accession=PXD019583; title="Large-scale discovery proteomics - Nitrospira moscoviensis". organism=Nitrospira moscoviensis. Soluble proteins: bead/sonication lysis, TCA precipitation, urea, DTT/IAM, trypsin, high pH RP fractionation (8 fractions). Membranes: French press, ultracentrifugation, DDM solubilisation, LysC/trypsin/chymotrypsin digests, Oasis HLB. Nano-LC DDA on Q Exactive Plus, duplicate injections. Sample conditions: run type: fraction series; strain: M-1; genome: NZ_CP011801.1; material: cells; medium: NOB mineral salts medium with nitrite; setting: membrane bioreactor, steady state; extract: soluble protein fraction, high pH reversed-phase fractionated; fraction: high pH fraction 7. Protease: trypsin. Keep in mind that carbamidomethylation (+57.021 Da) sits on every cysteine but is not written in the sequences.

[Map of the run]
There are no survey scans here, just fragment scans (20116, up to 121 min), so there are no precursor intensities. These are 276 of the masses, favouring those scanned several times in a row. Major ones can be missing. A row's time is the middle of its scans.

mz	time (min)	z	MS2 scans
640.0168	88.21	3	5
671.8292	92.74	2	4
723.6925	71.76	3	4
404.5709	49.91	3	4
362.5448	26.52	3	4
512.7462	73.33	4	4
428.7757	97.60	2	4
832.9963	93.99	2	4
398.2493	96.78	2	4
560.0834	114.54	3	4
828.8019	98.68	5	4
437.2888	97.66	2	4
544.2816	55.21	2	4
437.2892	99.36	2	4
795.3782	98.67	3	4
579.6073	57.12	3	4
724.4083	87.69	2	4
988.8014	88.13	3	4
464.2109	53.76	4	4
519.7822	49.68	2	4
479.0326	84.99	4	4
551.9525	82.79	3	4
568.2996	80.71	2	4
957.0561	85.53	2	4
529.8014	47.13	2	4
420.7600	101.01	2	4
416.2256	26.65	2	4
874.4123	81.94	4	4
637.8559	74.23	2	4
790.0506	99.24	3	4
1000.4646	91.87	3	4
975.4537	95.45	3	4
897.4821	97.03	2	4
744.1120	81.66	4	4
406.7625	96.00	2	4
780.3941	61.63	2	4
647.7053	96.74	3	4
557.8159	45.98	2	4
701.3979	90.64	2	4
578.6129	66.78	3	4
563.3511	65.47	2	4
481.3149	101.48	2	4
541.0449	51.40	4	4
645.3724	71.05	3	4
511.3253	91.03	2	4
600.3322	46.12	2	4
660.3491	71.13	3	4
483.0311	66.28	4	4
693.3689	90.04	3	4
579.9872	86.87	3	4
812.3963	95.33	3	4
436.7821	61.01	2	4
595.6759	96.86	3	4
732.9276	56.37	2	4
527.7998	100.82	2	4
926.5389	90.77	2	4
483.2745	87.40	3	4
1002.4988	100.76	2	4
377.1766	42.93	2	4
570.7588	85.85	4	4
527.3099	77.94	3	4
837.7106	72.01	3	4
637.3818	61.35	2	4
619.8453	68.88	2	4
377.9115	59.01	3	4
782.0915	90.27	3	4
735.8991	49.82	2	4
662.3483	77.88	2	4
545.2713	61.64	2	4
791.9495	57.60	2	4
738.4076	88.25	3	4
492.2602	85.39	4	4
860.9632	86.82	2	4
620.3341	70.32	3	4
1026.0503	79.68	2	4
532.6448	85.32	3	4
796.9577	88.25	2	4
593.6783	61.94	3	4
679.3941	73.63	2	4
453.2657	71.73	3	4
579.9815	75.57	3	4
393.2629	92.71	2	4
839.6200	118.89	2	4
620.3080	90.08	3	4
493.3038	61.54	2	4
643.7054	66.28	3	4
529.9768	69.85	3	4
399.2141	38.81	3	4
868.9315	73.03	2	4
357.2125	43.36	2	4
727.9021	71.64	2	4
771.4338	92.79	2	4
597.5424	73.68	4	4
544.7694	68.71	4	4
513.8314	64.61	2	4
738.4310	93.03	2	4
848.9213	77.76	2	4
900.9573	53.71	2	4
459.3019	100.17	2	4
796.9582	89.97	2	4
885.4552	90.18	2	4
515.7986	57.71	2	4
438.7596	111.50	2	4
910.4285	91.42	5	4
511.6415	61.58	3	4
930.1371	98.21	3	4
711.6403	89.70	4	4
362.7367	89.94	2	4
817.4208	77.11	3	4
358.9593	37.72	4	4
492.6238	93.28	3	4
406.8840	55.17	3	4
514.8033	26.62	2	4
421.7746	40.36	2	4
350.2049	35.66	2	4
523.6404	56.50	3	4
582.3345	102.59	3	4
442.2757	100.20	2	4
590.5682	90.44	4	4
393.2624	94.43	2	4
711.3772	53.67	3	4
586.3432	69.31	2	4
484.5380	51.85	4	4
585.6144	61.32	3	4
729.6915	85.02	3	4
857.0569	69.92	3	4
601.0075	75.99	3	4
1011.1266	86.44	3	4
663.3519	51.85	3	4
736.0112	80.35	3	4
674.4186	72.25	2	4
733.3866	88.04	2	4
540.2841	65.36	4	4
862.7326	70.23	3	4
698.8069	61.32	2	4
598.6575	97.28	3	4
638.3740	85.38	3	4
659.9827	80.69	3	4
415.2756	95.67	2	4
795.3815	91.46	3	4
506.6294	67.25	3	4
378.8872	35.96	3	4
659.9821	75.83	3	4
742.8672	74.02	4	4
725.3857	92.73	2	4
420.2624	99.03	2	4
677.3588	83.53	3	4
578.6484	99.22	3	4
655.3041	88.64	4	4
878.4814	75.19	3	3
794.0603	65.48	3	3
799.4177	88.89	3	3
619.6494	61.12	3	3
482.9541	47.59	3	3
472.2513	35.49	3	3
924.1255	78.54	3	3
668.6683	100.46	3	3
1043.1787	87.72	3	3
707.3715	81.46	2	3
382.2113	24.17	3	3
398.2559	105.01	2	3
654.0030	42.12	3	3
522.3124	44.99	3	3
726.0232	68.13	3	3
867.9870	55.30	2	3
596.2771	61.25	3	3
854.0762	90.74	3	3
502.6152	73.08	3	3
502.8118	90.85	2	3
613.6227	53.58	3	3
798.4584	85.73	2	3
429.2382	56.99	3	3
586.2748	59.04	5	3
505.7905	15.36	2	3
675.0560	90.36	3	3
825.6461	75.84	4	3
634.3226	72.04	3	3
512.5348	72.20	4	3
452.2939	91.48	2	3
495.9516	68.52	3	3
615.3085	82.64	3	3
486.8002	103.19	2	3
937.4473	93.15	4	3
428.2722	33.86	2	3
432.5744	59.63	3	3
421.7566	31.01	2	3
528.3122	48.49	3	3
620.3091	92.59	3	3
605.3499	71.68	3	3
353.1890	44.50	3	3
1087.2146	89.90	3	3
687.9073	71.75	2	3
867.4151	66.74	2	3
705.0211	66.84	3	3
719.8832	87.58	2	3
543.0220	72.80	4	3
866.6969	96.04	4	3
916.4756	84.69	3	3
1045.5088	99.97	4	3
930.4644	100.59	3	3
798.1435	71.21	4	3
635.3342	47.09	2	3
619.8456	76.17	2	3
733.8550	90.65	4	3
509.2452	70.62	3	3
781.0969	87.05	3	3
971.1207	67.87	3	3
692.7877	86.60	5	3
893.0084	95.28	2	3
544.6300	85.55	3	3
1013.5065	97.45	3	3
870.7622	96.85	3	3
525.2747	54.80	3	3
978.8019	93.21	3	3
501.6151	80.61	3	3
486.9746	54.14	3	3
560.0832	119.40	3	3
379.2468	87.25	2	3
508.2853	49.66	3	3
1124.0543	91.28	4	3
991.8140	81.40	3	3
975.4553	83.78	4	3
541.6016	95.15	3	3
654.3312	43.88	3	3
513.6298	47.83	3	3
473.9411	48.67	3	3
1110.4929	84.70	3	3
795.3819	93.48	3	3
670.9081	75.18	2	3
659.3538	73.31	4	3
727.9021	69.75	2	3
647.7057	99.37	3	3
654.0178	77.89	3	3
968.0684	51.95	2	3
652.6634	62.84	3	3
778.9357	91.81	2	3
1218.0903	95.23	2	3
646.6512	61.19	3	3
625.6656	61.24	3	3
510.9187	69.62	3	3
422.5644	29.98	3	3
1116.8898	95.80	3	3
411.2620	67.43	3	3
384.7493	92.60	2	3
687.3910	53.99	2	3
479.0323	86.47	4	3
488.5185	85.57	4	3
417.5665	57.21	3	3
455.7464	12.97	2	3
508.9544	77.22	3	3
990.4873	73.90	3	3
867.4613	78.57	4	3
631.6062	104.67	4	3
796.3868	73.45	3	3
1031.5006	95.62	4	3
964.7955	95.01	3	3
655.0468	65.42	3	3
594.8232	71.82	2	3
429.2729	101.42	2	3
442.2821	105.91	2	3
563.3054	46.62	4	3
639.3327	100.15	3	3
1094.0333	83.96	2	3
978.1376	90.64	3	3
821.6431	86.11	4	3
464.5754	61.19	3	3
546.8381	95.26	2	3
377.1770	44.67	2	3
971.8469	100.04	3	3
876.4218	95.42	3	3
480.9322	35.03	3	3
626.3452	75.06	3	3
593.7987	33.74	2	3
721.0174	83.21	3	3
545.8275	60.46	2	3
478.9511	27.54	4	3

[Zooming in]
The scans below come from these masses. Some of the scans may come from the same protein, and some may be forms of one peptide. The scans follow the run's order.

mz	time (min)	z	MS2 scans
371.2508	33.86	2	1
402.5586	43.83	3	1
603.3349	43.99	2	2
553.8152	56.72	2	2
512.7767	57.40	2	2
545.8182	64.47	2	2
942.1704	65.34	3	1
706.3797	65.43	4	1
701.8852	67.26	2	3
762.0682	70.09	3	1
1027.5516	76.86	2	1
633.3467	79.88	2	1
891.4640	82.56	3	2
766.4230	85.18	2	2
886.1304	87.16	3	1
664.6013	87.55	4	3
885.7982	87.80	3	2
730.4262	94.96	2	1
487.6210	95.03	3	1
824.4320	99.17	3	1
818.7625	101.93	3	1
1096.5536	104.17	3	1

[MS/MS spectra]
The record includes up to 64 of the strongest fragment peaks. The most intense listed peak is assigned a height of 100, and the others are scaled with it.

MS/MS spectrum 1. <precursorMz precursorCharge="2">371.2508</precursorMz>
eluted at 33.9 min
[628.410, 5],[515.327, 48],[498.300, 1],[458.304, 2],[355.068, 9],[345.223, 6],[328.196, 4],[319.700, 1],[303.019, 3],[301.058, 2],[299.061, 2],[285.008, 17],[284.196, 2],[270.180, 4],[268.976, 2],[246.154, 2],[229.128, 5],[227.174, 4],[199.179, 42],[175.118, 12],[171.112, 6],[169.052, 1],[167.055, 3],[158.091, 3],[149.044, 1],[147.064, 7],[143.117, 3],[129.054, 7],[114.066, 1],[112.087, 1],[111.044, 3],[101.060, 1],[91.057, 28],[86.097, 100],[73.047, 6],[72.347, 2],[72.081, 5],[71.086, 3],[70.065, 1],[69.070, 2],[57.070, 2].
Sequences that fit: {"LIGIVAR": 0.99}
Source protein: CBS domain-containing protein (NITMOv2_3859, A0A0K2GH30)
Marked peaks:
175.118	y1
246.154	y2
345.223	y3
458.304	y4
515.327	y5
628.410	y6
227.174	b2
284.196	b3
158.091	y1-NH3
229.128	y2-NH3
328.196	y3-NH3
498.300	y5-NH3
199.179	a2
143.117	internal-IG-CO
171.112	internal-IG
270.180	internal-GIV
72.081	imm V
86.097	imm L/I
112.087	imm R-NH3

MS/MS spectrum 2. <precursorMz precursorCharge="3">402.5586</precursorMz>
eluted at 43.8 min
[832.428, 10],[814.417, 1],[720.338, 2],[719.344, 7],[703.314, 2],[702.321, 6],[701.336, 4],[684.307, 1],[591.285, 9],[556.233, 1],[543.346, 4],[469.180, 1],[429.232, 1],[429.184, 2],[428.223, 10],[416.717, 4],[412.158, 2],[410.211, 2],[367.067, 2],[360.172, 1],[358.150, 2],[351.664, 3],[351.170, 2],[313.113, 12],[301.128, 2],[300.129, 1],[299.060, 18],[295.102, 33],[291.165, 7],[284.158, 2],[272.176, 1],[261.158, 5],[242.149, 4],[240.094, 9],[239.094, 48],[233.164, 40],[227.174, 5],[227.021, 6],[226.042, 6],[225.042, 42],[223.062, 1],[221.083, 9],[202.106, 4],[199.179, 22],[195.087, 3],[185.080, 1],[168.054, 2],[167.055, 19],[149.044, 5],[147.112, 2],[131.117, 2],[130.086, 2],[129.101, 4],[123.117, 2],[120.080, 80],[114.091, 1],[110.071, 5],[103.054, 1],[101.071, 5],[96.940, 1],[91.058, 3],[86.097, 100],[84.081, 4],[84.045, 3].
Sequences that fit: {"FIILQYHGSK": 0.99}
Source protein: Probable cytosol aminopeptidase (pepA, A0A0K2G6Y2)
Marked peaks:
147.112	y1
291.165	y3
428.223	y4
591.285	y5
719.344	y6
360.172	y6++
832.428	y7
416.717	y7++
261.158	b2
129.101	y1-H2O
130.086	y1-NH3
410.211	y4-H2O
701.336	y6-H2O
702.321	y6-NH3
351.170	y6-H2O++
351.664	y6-NH3++
814.417	y7-H2O
233.164	a2
195.087	internal-HG
199.179	internal-II-CO
227.174	internal-II
242.149	internal-LQ
301.128	internal-YH
358.150	internal-YHG
429.184	internal-QYH
84.045	imm Q-NH3
84.081	imm K-NH3
86.097	imm L/I
101.071	imm Q
110.071	imm H
120.080	imm F

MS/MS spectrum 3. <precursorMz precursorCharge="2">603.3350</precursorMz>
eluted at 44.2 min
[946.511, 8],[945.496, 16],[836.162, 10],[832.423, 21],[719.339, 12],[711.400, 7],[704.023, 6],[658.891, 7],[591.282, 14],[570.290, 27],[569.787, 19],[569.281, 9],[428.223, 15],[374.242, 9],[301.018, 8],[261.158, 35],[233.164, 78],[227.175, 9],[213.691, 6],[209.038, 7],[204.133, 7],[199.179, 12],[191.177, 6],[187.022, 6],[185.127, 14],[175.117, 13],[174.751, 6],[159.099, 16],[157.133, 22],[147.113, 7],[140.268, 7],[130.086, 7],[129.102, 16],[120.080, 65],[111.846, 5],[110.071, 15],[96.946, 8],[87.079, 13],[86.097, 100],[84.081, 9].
Same neutral mass as scan 2, in a different charge state and at about the same time. Recurring here: scan 2's b2, y1, y4, y5, y6 and y7.
Sequences that fit: {"FIILQYHGSK": 0.99}
Source protein: Probable cytosol aminopeptidase (pepA, A0A0K2G6Y2)
Marked peaks:
147.113	y1
428.223	y4
591.282	y5
719.339	y6
832.423	y7
945.496	y8
261.158	b2
374.242	b3
129.102	y1-H2O
130.086	y1-NH3
233.164	a2
199.179	internal-II-CO
227.175	internal-II
84.081	imm K-NH3
86.097	imm L/I
110.071	imm H
120.080	imm F

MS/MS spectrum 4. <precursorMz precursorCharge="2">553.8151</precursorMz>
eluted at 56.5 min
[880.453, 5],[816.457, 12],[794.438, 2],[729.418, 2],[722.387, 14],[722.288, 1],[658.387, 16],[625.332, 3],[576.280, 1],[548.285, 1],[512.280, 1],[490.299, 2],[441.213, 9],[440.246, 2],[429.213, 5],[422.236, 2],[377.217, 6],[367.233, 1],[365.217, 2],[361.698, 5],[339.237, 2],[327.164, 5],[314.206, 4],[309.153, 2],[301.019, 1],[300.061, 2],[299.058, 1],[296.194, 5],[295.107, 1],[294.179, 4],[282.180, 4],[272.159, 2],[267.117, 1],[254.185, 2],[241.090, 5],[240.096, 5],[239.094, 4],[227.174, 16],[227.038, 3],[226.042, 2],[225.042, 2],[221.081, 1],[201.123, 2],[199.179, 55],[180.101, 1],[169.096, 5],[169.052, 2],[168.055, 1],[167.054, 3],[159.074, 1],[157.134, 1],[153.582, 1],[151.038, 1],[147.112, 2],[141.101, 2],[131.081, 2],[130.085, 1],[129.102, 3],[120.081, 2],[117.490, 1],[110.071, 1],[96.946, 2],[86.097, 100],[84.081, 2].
Sequences that fit: {"IISAPAIM(+15.99)FK": 0.99}
Source protein: Putative regulatory protein FmdB zinc ribbon domain-containing protein (NITMOv2_2050, A0A0K2GD03)
Marked peaks:
147.112	y1
294.179	y2
441.213	y3
625.332	y5
722.387	y6
361.698	y6++
880.453	y8
227.174	b2
314.206	b3
129.102	y1-H2O
130.085	y1-NH3
377.217	y3-CH4SO
490.299	y4-CH4SO
658.387	y6-CH4SO
816.457	y8-CH4SO
296.194	b3-H2O
367.233	b4-H2O
199.179	a2
131.081	internal-SA-CO
141.101	internal-AP-CO
159.074	internal-SA
169.096	internal-AP
201.123	internal-IS
267.117	internal-M(+15.99)F-CO
272.159	internal-ISA
282.180	internal-PAI
295.107	internal-M(+15.99)F
327.164	internal-SAPA
429.213	internal-PAIM(+15.99)
576.280	internal-PAIM(+15.99)F
84.081	imm K-NH3
86.097	imm L/I
120.081	imm F

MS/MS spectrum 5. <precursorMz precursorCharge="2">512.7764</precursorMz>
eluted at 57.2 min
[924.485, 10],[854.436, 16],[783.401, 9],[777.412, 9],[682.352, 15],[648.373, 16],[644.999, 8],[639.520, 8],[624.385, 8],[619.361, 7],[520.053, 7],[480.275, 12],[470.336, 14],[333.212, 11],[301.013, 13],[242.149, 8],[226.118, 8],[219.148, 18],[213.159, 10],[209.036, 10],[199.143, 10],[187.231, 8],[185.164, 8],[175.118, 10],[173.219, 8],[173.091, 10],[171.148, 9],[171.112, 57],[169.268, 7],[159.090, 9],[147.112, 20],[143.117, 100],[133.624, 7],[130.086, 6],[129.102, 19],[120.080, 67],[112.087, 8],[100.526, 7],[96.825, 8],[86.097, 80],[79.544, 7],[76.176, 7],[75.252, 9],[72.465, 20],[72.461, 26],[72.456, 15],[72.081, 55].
Sequences that fit: {"GLATAMFSVK": 0.99}
Source protein: YhdP central domain-containing protein (NITMOv2_3250, A0A0K2GFA7)
Marked peaks:
147.112	y1
333.212	y3
480.275	y4
682.352	y6
783.401	y7
854.436	y8
171.112	b2
242.149	b3
129.102	y1-H2O
130.086	y1-NH3
143.117	a2
173.091	internal-AT
72.081	imm V
86.097	imm L/I
120.080	imm F

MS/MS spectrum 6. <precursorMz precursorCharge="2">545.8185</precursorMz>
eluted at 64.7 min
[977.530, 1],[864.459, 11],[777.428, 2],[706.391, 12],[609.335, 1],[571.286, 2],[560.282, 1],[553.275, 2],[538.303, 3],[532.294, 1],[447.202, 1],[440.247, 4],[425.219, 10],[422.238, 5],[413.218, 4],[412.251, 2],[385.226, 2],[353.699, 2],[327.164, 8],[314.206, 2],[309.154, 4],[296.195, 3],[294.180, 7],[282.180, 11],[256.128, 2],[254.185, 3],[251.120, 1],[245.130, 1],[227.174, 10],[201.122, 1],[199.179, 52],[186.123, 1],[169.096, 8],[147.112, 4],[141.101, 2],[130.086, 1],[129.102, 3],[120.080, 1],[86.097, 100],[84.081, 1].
Against scan 4, this peptide measures about 15.99 Da lighter. Shared peaks include scan 4's b2, b3, y1 and y2. Moved by the same mass, divided by the ion's charge: that scan's y3 to 425.219, y5 to 609.335, y6 to 706.391, y6++ to 353.699, y8 to 864.459.
Sequences that fit: {"IISAPAIMFK": 0.99}
Source protein: Putative regulatory protein FmdB zinc ribbon domain-containing protein (NITMOv2_2050, A0A0K2GD03)
Marked peaks:
147.112	y1
294.180	y2
425.219	y3
538.303	y4
609.335	y5
706.391	y6
353.699	y6++
777.428	y7
864.459	y8
227.174	b2
314.206	b3
129.102	y1-H2O
130.086	y1-NH3
296.195	b3-H2O
199.179	a2
141.101	internal-AP-CO
169.096	internal-AP
201.122	internal-IS
245.130	internal-IM
256.128	internal-SAP
282.180	internal-PAI
327.164	internal-SAPA
413.218	internal-PAIM
84.081	imm K-NH3
86.097	imm L/I
120.080	imm F

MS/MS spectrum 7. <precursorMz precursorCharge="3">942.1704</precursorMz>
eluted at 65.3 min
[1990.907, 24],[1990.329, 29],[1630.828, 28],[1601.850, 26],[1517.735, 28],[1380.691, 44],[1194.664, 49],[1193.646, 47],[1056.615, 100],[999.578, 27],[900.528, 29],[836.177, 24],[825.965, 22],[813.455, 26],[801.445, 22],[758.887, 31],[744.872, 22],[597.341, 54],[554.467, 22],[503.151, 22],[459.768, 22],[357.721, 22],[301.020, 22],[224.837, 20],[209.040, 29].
Sequences that fit: {"EAADFLGPRPVPEHLHGVVNVQSVVR as its M+2 isotope": 0.60}
Source protein: YhdP central domain-containing protein (NITMOv2_3250, A0A0K2GFA7), if the peptide is right
Marked peaks:
801.445	y7
900.528	y8
999.578	y9
1056.615	y10
597.341	y11++
758.887	b14++

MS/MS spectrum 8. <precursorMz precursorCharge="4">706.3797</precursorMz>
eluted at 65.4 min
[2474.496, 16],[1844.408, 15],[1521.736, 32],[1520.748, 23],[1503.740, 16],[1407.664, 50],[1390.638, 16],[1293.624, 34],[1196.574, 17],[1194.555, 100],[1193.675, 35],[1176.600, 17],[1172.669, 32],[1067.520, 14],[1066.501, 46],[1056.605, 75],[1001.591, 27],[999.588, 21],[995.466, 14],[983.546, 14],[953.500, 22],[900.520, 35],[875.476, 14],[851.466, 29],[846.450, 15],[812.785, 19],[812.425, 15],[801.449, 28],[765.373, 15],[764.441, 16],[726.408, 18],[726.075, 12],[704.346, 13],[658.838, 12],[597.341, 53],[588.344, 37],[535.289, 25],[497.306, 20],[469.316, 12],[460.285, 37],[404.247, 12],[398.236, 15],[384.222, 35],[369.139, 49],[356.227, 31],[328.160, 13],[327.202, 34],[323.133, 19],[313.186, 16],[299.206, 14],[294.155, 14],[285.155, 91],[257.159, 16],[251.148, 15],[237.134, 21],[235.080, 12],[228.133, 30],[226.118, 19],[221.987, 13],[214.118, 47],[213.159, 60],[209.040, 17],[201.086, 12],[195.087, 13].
Sequences that fit: {"EAADFLGPRPVPEHLHGVVNVQSVVR": 0.90}
Source protein: YhdP central domain-containing protein (NITMOv2_3250, A0A0K2GFA7)
Marked peaks:
460.285	y4
588.344	y5
801.449	y7
900.520	y8
999.588	y9
1056.605	y10
1193.675	y11
597.341	y11++
726.075	y20+++
812.785	y22+++
201.086	b2
257.159	y2-NH3
356.227	y3-NH3
369.139	b4-H2O
294.155	internal-HGV
313.186	internal-VVN
726.408	y20+++ iso1
Looks chimeric with: IVGGVAVINVGAATETEMKEK/3 at m/z 706.05, with b2 213.159, b4 327.202, y3 404.247, b6 497.306, y4 535.289, y6 765.373, y8 995.466, y9 1066.501, y11 1194.555, y12 1293.624, y13 1407.664, y14 1520.748

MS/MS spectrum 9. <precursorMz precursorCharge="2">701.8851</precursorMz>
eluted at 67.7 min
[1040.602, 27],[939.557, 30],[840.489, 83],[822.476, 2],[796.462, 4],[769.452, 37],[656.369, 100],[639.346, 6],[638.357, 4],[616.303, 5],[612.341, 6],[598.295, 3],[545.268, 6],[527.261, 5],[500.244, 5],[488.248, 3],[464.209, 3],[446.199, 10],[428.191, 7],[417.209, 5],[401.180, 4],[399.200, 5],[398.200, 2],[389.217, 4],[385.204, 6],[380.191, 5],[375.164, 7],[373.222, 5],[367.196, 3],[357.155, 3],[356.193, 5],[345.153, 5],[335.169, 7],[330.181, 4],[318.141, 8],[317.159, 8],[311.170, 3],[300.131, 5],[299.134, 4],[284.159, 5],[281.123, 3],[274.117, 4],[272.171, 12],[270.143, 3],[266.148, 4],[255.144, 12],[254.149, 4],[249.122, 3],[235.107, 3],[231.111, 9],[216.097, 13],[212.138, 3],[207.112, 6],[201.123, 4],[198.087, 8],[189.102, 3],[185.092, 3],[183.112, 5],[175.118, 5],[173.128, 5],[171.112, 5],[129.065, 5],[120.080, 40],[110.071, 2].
Sequences that fit: {"AGSFTVALPSVTPR": 0.99}
Source protein: Probable cytosol aminopeptidase (pepA, A0A0K2G6Y2)
Marked peaks:
175.118	y1
272.171	y2
373.222	y3
656.369	y6
769.452	y7
840.489	y8
939.557	y9
1040.602	y10
129.065	b2
216.097	b3
464.209	b5
255.144	y2-NH3
356.193	y3-NH3
638.357	y6-H2O
639.346	y6-NH3
822.476	y8-H2O
198.087	b3-H2O
345.153	b4-H2O
446.199	b5-H2O
545.268	b6-H2O
616.303	b7-H2O
171.112	internal-VA
173.128	internal-TV-CO
183.112	internal-TV-H2O
185.092	internal-PS
201.123	internal-TV
207.112	internal-SF-CO
231.111	internal-FT-H2O
235.107	internal-SF
249.122	internal-FT
266.148	internal-PSV-H2O
284.159	internal-PSV
385.204	internal-PSVT
120.080	imm F

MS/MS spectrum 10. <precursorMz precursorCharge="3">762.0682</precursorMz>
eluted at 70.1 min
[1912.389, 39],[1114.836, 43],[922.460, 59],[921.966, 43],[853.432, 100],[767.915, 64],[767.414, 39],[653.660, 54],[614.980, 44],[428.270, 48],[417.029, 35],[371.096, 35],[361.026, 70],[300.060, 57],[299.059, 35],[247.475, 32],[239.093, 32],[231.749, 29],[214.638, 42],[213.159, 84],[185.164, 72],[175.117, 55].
Sequences that fit: {"VLIDHGDAVISTCVLFDRPR as its M+1 isotope": 0.90}
Source protein: Uncharacterized protein (NITMOv2_3356, A0A0K2GFL3)
Marked peaks:
175.117	y1
428.270	y3
214.638	y3++
767.414	y13++
853.432	y15++
921.966	y16++
213.159	b2
185.164	a2
767.915	y13++ iso1
922.460	y16++ iso1

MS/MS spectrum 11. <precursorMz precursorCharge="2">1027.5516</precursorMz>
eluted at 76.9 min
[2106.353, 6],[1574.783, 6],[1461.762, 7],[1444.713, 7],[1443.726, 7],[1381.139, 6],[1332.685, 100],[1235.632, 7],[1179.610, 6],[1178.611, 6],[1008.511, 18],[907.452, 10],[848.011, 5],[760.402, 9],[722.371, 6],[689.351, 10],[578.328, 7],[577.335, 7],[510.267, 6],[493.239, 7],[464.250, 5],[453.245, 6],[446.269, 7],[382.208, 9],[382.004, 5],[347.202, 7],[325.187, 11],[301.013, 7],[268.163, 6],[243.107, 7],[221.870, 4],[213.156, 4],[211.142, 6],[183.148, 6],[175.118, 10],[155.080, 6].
Sequences that fit: {"LVGPLNQPGGITFAGGEVTAR": 0.99}
Source protein: YhdP central domain-containing protein (NITMOv2_3250, A0A0K2GFA7)
Marked peaks:
175.118	y1
347.202	y3
446.269	y4
689.351	y7
760.402	y8
907.452	y9
1008.511	y10
1178.611	y12
1235.632	y13
1332.685	y14
1574.783	y16
213.156	b2
1443.726	y15-NH3
722.371	y15-NH3++
577.335	b6-NH3
1461.762	b16-H2O
155.080	internal-GP
183.148	internal-PL-CO
211.142	internal-PL
243.107	internal-NQ
268.163	internal-GPL
325.187	internal-PLN
382.208	internal-GPLN
453.245	internal-PLNQ
1179.610	y12 iso1

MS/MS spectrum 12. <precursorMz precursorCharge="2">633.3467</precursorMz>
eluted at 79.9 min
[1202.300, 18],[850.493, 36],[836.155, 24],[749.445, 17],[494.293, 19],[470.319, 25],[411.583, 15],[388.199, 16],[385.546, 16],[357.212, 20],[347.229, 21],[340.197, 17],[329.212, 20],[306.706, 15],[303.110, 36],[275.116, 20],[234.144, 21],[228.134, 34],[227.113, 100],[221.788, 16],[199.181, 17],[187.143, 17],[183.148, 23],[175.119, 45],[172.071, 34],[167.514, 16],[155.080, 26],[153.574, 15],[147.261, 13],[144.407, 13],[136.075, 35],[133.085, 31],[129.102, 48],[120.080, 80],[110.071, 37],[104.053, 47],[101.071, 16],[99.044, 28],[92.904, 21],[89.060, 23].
Sequences that fit: {"GGGMITAALFLSK": 0.99}
Source protein: Probable cytosol aminopeptidase (pepA, A0A0K2G6Y2)
Marked peaks:
234.144	y2
347.229	y3
494.293	y4
749.445	y7
850.493	y8
172.071	b3
303.110	b4
129.102	y1-H2O
329.212	y3-H2O
275.116	a4
357.212	internal-ITAA
104.053	imm M
120.080	imm F

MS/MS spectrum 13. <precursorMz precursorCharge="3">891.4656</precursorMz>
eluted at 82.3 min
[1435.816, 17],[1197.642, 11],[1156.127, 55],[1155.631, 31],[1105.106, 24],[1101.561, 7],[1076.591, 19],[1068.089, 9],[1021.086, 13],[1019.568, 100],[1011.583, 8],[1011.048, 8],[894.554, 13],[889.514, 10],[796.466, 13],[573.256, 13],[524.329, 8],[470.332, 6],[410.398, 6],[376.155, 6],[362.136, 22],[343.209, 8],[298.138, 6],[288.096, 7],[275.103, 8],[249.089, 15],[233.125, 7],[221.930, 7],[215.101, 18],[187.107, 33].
Sequences that fit: {"DVM(+15.99)TGNPYSVRPETTLGTLVHVLR as its M+1 isotope": 0.90}
Source protein: CBS domain-containing protein (NITMOv2_3859, A0A0K2GH30)
Marked peaks:
524.329	y4
894.554	y8
1435.816	y13
796.466	y14++
889.514	y16++
1019.568	y18++
1076.591	y19++
1105.106	y20++
1155.631	y21++
215.101	b2
362.136	b3
1011.048	y18-NH3++
1068.089	y19-NH3++
298.138	b3-CH4SO
187.107	a2
249.089	internal-M(+15.99)T
343.209	internal-SVR
1156.127	y21++ iso1

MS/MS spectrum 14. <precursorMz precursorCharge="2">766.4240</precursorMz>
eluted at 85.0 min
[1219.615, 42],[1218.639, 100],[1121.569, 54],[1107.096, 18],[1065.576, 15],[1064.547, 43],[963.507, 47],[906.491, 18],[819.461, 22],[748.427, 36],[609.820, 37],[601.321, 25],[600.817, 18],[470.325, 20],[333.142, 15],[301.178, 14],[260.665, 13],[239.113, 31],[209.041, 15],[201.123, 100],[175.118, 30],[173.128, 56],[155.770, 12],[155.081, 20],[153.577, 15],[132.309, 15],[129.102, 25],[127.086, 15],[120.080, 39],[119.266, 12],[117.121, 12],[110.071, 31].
Sequences that fit: {"SLLPGTGSAAFELIR": 0.99}
Source protein: Uncharacterized protein (NITMOv2_3356, A0A0K2GFL3)
Marked peaks:
175.118	y1
748.427	y6
819.461	y7
906.491	y8
963.507	y9
1064.547	y10
1121.569	y11
1218.639	y12
609.820	y12++
201.123	b2
600.817	y12-H2O++
601.321	y12-NH3++
173.128	a2
127.086	internal-PG-CO
155.081	internal-PG
120.080	imm F

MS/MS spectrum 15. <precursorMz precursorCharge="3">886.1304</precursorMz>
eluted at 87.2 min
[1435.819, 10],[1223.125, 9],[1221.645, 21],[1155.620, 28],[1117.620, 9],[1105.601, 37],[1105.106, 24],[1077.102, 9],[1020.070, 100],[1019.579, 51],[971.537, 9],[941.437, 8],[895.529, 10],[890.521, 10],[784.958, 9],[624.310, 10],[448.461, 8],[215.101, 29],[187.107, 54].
Sequences that fit: {"DVMTGN(+0.98)PYSVRPETTLGTLVHVLR": 0.35}
Source protein: CBS domain-containing protein (NITMOv2_3859, A0A0K2GH30), if the peptide is right
Marked peaks:
1435.819	y13
1019.579	y18++
1077.102	y19++
1105.601	y20++
1221.645	y22++
215.101	b2
187.107	a2

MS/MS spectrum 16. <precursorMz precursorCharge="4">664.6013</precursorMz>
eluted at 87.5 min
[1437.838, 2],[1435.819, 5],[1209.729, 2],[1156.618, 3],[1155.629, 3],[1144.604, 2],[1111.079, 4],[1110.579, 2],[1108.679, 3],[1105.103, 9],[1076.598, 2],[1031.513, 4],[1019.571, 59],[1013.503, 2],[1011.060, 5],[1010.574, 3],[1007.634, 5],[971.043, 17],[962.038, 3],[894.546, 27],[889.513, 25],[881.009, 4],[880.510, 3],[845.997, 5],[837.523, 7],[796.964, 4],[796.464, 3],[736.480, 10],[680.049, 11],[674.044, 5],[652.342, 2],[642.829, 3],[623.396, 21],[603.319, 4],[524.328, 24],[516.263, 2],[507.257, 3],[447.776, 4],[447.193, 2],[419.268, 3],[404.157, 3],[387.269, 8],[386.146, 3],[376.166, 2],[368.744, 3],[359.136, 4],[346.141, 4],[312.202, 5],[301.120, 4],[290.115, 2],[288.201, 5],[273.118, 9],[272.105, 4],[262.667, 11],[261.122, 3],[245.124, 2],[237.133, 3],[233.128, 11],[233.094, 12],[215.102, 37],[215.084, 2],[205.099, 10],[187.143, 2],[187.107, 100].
Sequences that fit: {"DVMTGNPYSVRPETTLGTLVHVLR": 0.99}
Source protein: CBS domain-containing protein (NITMOv2_3859, A0A0K2GH30)
Marked peaks:
288.201	y2
387.269	y3
524.328	y4
262.667	y4++
623.396	y5
312.202	y5++
736.480	y6
368.744	y6++
837.523	y7
419.268	y7++
894.546	y8
447.776	y8++
1007.634	y9
1108.679	y10
1209.729	y11
1435.819	y13
796.464	y14++
845.997	y15++
889.513	y16++
971.043	y17++
1019.571	y18++
680.049	y18+++
1076.598	y19++
1105.103	y20++
1155.629	y21++
215.102	b2
346.141	b3
447.193	b4
880.510	y16-H2O++
962.038	y17-H2O++
1010.574	y18-H2O++
1011.060	y18-NH3++
187.107	a2
205.099	internal-MT-CO
215.084	internal-MT-H2O
233.094	internal-MT
233.128	internal-PY-CO
237.133	internal-VH
261.122	internal-PY
272.105	internal-MTG-H2O
273.118	internal-TGN
290.115	internal-MTG
404.157	internal-MTGN
603.319	internal-PYSVR
796.964	y14++ iso1
881.009	y16-H2O++ iso1

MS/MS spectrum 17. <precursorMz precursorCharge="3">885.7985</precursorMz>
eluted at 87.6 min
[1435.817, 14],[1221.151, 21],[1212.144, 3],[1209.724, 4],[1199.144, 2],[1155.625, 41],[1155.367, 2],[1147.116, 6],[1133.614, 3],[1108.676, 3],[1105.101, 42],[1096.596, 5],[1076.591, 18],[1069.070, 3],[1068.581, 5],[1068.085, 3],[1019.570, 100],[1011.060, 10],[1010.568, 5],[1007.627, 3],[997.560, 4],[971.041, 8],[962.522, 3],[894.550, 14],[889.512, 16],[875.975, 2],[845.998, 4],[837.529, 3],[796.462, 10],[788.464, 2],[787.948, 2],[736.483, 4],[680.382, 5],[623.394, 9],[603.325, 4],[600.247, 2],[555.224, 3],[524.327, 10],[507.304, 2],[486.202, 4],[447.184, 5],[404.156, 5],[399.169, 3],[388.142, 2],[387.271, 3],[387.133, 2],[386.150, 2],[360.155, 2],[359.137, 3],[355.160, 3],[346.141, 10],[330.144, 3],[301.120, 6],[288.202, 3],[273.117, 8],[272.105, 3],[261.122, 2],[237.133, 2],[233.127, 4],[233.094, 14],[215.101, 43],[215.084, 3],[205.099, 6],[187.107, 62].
The same neutral mass as scan 16, at another charge and at about the same time. Recurring here: that scan's y14++, y15++, y16++, y17++, y18++, y19++, y20++ and y21++.
Sequences that fit: {"DVMTGNPYSVRPETTLGTLVHVLR": 0.99}
Source protein: CBS domain-containing protein (NITMOv2_3859, A0A0K2GH30)
Marked peaks:
288.202	y2
387.271	y3
524.327	y4
623.394	y5
736.483	y6
837.529	y7
894.550	y8
1007.627	y9
1108.676	y10
1209.724	y11
1435.817	y13
796.462	y14++
845.998	y15++
889.512	y16++
971.041	y17++
1019.570	y18++
1076.591	y19++
1105.101	y20++
1155.625	y21++
1221.151	y22++
215.101	b2
346.141	b3
447.184	b4
507.304	y4-NH3
787.948	y14-NH3++
962.522	y17-NH3++
1010.568	y18-H2O++
1011.060	y18-NH3++
1068.085	y19-NH3++
1096.596	y20-NH3++
1147.116	y21-NH3++
1212.144	y22-H2O++
486.202	b5-H2O
600.247	b6-H2O
187.107	a2
205.099	internal-MT-CO
215.084	internal-MT-H2O
233.094	internal-MT
233.127	internal-PY-CO
237.133	internal-VH
261.122	internal-PY
273.117	internal-TGN
404.156	internal-MTGN
603.325	internal-PYSVR
1068.581	y19-NH3++ iso1

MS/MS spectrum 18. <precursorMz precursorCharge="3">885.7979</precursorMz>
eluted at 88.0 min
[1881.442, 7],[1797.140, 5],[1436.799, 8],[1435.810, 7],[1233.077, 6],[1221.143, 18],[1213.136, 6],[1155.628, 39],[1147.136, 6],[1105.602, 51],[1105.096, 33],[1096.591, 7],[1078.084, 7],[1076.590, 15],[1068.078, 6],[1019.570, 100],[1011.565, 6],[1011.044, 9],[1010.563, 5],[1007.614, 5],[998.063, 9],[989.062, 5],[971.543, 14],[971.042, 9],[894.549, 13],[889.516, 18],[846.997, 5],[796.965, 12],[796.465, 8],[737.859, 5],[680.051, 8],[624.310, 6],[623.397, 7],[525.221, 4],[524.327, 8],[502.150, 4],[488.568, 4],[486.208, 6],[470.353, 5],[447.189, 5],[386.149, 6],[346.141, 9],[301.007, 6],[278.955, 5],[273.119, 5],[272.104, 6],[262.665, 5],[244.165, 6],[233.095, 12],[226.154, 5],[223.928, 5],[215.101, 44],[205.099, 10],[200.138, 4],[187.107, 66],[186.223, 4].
Same precursor as scan 17 and at about the same time. Shared peaks include that scan's y14++, y16++, y17++, y18++, y19++, y20++, y21++ and y22++.
Sequences that fit: {"DVMTGNPYSVRPETTLGTLVHVLR": 0.99}
Source protein: CBS domain-containing protein (NITMOv2_3859, A0A0K2GH30)
Marked peaks:
524.327	y4
262.665	y4++
623.397	y5
894.549	y8
1435.810	y13
796.465	y14++
889.516	y16++
971.042	y17++
1019.570	y18++
1076.590	y19++
1105.096	y20++
1155.628	y21++
1221.143	y22++
215.101	b2
346.141	b3
447.189	b4
1010.563	y18-H2O++
1011.044	y18-NH3++
1068.078	y19-NH3++
1096.591	y20-NH3++
187.107	a2
205.099	internal-MT-CO
233.095	internal-MT
273.119	internal-TGN
796.965	y14++ iso1
971.543	y17++ iso1
1105.602	y20++ iso1

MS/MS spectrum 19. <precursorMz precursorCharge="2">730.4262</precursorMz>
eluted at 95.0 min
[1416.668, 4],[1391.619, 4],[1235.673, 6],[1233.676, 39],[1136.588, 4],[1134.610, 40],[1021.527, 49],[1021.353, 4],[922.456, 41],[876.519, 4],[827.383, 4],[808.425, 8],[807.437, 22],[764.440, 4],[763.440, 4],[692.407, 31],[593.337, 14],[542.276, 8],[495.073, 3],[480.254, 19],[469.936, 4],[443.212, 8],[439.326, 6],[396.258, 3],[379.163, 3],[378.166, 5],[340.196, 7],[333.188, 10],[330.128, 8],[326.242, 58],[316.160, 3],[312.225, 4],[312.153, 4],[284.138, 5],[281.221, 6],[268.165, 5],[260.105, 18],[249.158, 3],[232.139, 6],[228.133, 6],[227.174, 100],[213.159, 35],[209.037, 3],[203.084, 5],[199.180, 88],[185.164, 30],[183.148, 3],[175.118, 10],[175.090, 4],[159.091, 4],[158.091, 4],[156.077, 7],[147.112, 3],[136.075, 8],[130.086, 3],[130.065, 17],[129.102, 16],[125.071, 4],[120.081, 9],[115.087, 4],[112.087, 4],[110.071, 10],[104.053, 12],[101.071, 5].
Sequences that fit: {"IIVLVDDVLFTGR": 0.99}
Source protein: Bifunctional protein PyrR (pyrR, A0A0K2GFJ4)
Marked peaks:
175.118	y1
232.139	y2
333.188	y3
480.254	y4
593.337	y5
692.407	y6
807.437	y7
922.456	y8
1021.527	y9
1134.610	y10
1233.676	y11
227.174	b2
326.242	b3
439.326	b4
158.091	y1-NH3
316.160	y3-NH3
199.180	a2
185.164	internal-IV-CO
213.159	internal-IV
312.225	internal-VLV
330.128	internal-VDD
443.212	internal-LVDD
112.087	imm R-NH3
120.081	imm F

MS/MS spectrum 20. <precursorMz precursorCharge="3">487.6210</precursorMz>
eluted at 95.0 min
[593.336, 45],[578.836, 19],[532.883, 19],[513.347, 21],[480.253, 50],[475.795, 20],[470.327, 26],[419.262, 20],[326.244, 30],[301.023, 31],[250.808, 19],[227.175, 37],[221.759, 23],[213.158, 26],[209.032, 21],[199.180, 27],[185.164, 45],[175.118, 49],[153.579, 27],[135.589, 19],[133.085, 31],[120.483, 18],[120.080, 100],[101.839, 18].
Sequences that fit: {"IIVLVDDVLFTGR as its M+1 isotope": 0.90}
Source protein: Bifunctional protein PyrR (pyrR, A0A0K2GFJ4)
Marked peaks:
175.118	y1
480.253	y4
593.336	y5
227.175	b2
326.244	b3
199.180	a2
185.164	internal-IV-CO
213.158	internal-IV
120.080	imm F

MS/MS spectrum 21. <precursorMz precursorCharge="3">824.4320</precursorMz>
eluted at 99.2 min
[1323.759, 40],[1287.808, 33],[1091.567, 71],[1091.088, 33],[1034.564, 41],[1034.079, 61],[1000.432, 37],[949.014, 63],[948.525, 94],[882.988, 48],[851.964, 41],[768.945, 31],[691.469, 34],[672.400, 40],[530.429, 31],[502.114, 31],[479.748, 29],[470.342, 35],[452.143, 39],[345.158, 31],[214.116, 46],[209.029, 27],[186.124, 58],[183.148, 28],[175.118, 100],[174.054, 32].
Sequences that fit: {"AAM(+15.99)DGLMDLGRPAEIQLAVLVDR as its M+1 isotope": 0.90}
Source protein: Bifunctional protein PyrR (pyrR, A0A0K2GFJ4)
Marked peaks:
175.118	y1
672.400	y6
1323.759	y12
768.945	y14++
882.988	y16++
948.525	y17++
1091.088	b21++

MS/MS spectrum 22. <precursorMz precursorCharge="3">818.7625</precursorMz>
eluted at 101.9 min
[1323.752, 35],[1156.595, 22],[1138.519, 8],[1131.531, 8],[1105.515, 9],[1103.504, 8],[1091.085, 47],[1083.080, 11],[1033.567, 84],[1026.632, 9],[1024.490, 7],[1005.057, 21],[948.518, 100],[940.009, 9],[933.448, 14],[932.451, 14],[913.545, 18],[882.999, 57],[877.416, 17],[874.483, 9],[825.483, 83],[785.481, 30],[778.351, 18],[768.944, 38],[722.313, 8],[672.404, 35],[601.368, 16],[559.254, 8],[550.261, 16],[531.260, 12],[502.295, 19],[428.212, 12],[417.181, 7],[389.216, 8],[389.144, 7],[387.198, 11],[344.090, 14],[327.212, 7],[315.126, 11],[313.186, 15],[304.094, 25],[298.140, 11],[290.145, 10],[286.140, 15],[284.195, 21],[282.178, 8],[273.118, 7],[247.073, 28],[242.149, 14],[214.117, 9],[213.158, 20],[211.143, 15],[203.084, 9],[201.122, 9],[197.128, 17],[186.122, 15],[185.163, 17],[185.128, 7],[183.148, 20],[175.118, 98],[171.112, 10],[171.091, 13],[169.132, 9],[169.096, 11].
Sequences that fit: {"AAMDGLMDLGRPAEIQLAVLVDR": 0.99}
Source protein: Bifunctional protein PyrR (pyrR, A0A0K2GFJ4)
Marked peaks:
175.118	y1
290.145	y2
389.216	y3
502.295	y4
601.368	y5
672.404	y6
785.481	y7
913.545	y8
1026.632	y9
1323.752	y12
768.944	y14++
825.483	y15++
882.999	y16++
948.518	y17++
1005.057	y18++
1033.567	y19++
1091.085	y20++
1156.595	y21++
389.144	b4
559.254	b6
1131.531	b11
1083.080	b21++
273.118	y2-NH3
874.483	y16-NH3++
940.009	y17-NH3++
531.260	a6
169.096	internal-PA
171.112	internal-GL
185.128	internal-LA
203.084	internal-AM
242.149	internal-IQ
247.073	internal-MD
286.140	internal-DGL
298.140	internal-PAE
304.094	internal-MDG
313.186	internal-QLA
327.212	internal-LGR
417.181	internal-MDGL
Looks chimeric with: VLALTALQPVIEVGNPLGDYPDR/3 at m/z 817.45, with b2 213.158, b3 284.195, y3 387.198, y4 550.261, y6 722.313, y10 1103.504

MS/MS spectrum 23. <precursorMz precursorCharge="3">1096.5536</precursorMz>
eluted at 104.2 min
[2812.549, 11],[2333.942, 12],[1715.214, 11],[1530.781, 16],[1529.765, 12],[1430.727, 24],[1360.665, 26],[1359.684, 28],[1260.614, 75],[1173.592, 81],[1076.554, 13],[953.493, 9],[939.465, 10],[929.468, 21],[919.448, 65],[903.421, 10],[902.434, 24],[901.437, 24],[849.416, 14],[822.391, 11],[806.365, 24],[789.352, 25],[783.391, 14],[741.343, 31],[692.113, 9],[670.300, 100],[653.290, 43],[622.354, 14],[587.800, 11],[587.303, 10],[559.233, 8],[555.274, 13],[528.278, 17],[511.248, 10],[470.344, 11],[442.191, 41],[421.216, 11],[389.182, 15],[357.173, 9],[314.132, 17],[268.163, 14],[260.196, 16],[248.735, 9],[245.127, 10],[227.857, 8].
Sequences that fit: {"ITAAGNYDLPTDQLDAVVAVSPFGSYSQFLK": 0.90}
Source protein: YhdP central domain-containing protein (NITMOv2_3250, A0A0K2GFA7)
Marked peaks:
260.196	y2
268.163	y4++
622.354	y5
929.468	y8
1076.554	y9
1173.592	y10
587.303	y10++
1260.614	y11
1359.684	y12
1430.727	y13
528.278	b6
806.365	b8
919.448	b9
511.248	b6-NH3
789.352	b8-NH3
901.437	b9-H2O
902.434	b9-NH3
245.127	internal-PF
314.132	internal-PTD
357.173	internal-DQL
389.182	internal-SPFG
442.191	internal-PTDQ
555.274	internal-PTDQL
670.300	internal-PTDQLD
587.800	y10++ iso1

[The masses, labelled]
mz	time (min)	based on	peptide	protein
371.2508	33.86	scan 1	LIGIVAR	CBS domain-containing protein (A0A0K2GH30)
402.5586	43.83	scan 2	FIILQYHGSK	pepA
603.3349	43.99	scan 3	FIILQYHGSK	pepA
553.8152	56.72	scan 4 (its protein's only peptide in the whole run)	IISAPAIM(+15.99)FK	Putative regulatory protein FmdB zinc ribbon domain-containing protein (A0A0K2GD03) (rests on one peptide)
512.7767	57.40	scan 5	GLATAMFSVK	YhdP central domain-containing protein (A0A0K2GFA7)
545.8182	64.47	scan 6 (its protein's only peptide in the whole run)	IISAPAIMFK	Putative regulatory protein FmdB zinc ribbon domain-containing protein (A0A0K2GD03) (rests on one peptide)
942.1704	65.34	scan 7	EAADFLGPRPVPEHLHGVVNVQSVVR as its M+2 isotope (uncertain)	YhdP central domain-containing protein (A0A0K2GFA7), if the peptide is right
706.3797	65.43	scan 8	EAADFLGPRPVPEHLHGVVNVQSVVR	YhdP central domain-containing protein (A0A0K2GFA7)
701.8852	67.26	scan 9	AGSFTVALPSVTPR	pepA
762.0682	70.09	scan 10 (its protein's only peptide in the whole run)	VLIDHGDAVISTCVLFDRPR as its M+1 isotope	Uncharacterized protein (A0A0K2GFL3) (rests on one peptide)
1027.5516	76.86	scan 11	LVGPLNQPGGITFAGGEVTAR	YhdP central domain-containing protein (A0A0K2GFA7)
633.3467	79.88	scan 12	GGGMITAALFLSK	pepA
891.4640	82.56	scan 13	DVM(+15.99)TGNPYSVRPETTLGTLVHVLR as its M+1 isotope	CBS domain-containing protein (A0A0K2GH30)
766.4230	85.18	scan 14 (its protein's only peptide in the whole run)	SLLPGTGSAAFELIR	Uncharacterized protein (A0A0K2GFL3) (rests on one peptide)
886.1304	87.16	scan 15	DVMTGN(+0.98)PYSVRPETTLGTLVHVLR (only a guess)	CBS domain-containing protein (A0A0K2GH30), if the peptide is right
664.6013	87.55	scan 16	DVMTGNPYSVRPETTLGTLVHVLR	CBS domain-containing protein (A0A0K2GH30)
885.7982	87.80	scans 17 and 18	DVMTGNPYSVRPETTLGTLVHVLR	CBS domain-containing protein (A0A0K2GH30)
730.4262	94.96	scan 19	IIVLVDDVLFTGR	pyrR
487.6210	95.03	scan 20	IIVLVDDVLFTGR as its M+1 isotope	pyrR
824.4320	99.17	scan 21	AAM(+15.99)DGLMDLGRPAEIQLAVLVDR as its M+1 isotope	pyrR
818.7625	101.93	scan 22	AAMDGLMDLGRPAEIQLAVLVDR	pyrR
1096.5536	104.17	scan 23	ITAAGNYDLPTDQLDAVVAVSPFGSYSQFLK	YhdP central domain-containing protein (A0A0K2GFA7)

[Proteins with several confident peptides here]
- Scans 1, 13, 16, 17 and 18: 2 peptides of CBS domain-containing protein (NITMOv2_3859, A0A0K2GH30). These scans cover residues 86-109 and 125-131 of its 147 residues. Scan 15 may belong here too.
- Scans 2, 3, 9 and 12: 3 peptides of Probable cytosol aminopeptidase (pepA, A0A0K2G6Y2). These scans cover residues 109-122, 249-258 and 444-456 of its 502 residues.
- Scans 5, 8, 11 and 23: 4 peptides of YhdP central domain-containing protein (NITMOv2_3250, A0A0K2GFA7). These scans cover residues 250-275, 484-504, 1002-1032 and 1047-1056 of its 1119 residues. Scan 7 may belong here too.
- Scans 10 and 14: 2 peptides of Uncharacterized protein (NITMOv2_3356, A0A0K2GFL3). These scans cover residues 197-211 and 432-451 of its 593 residues.
- Scans 19, 20, 21 and 22: 2 peptides of Bifunctional protein PyrR (pyrR, A0A0K2GFJ4). These scans cover residues 106-118 and 122-144 of its 186 residues.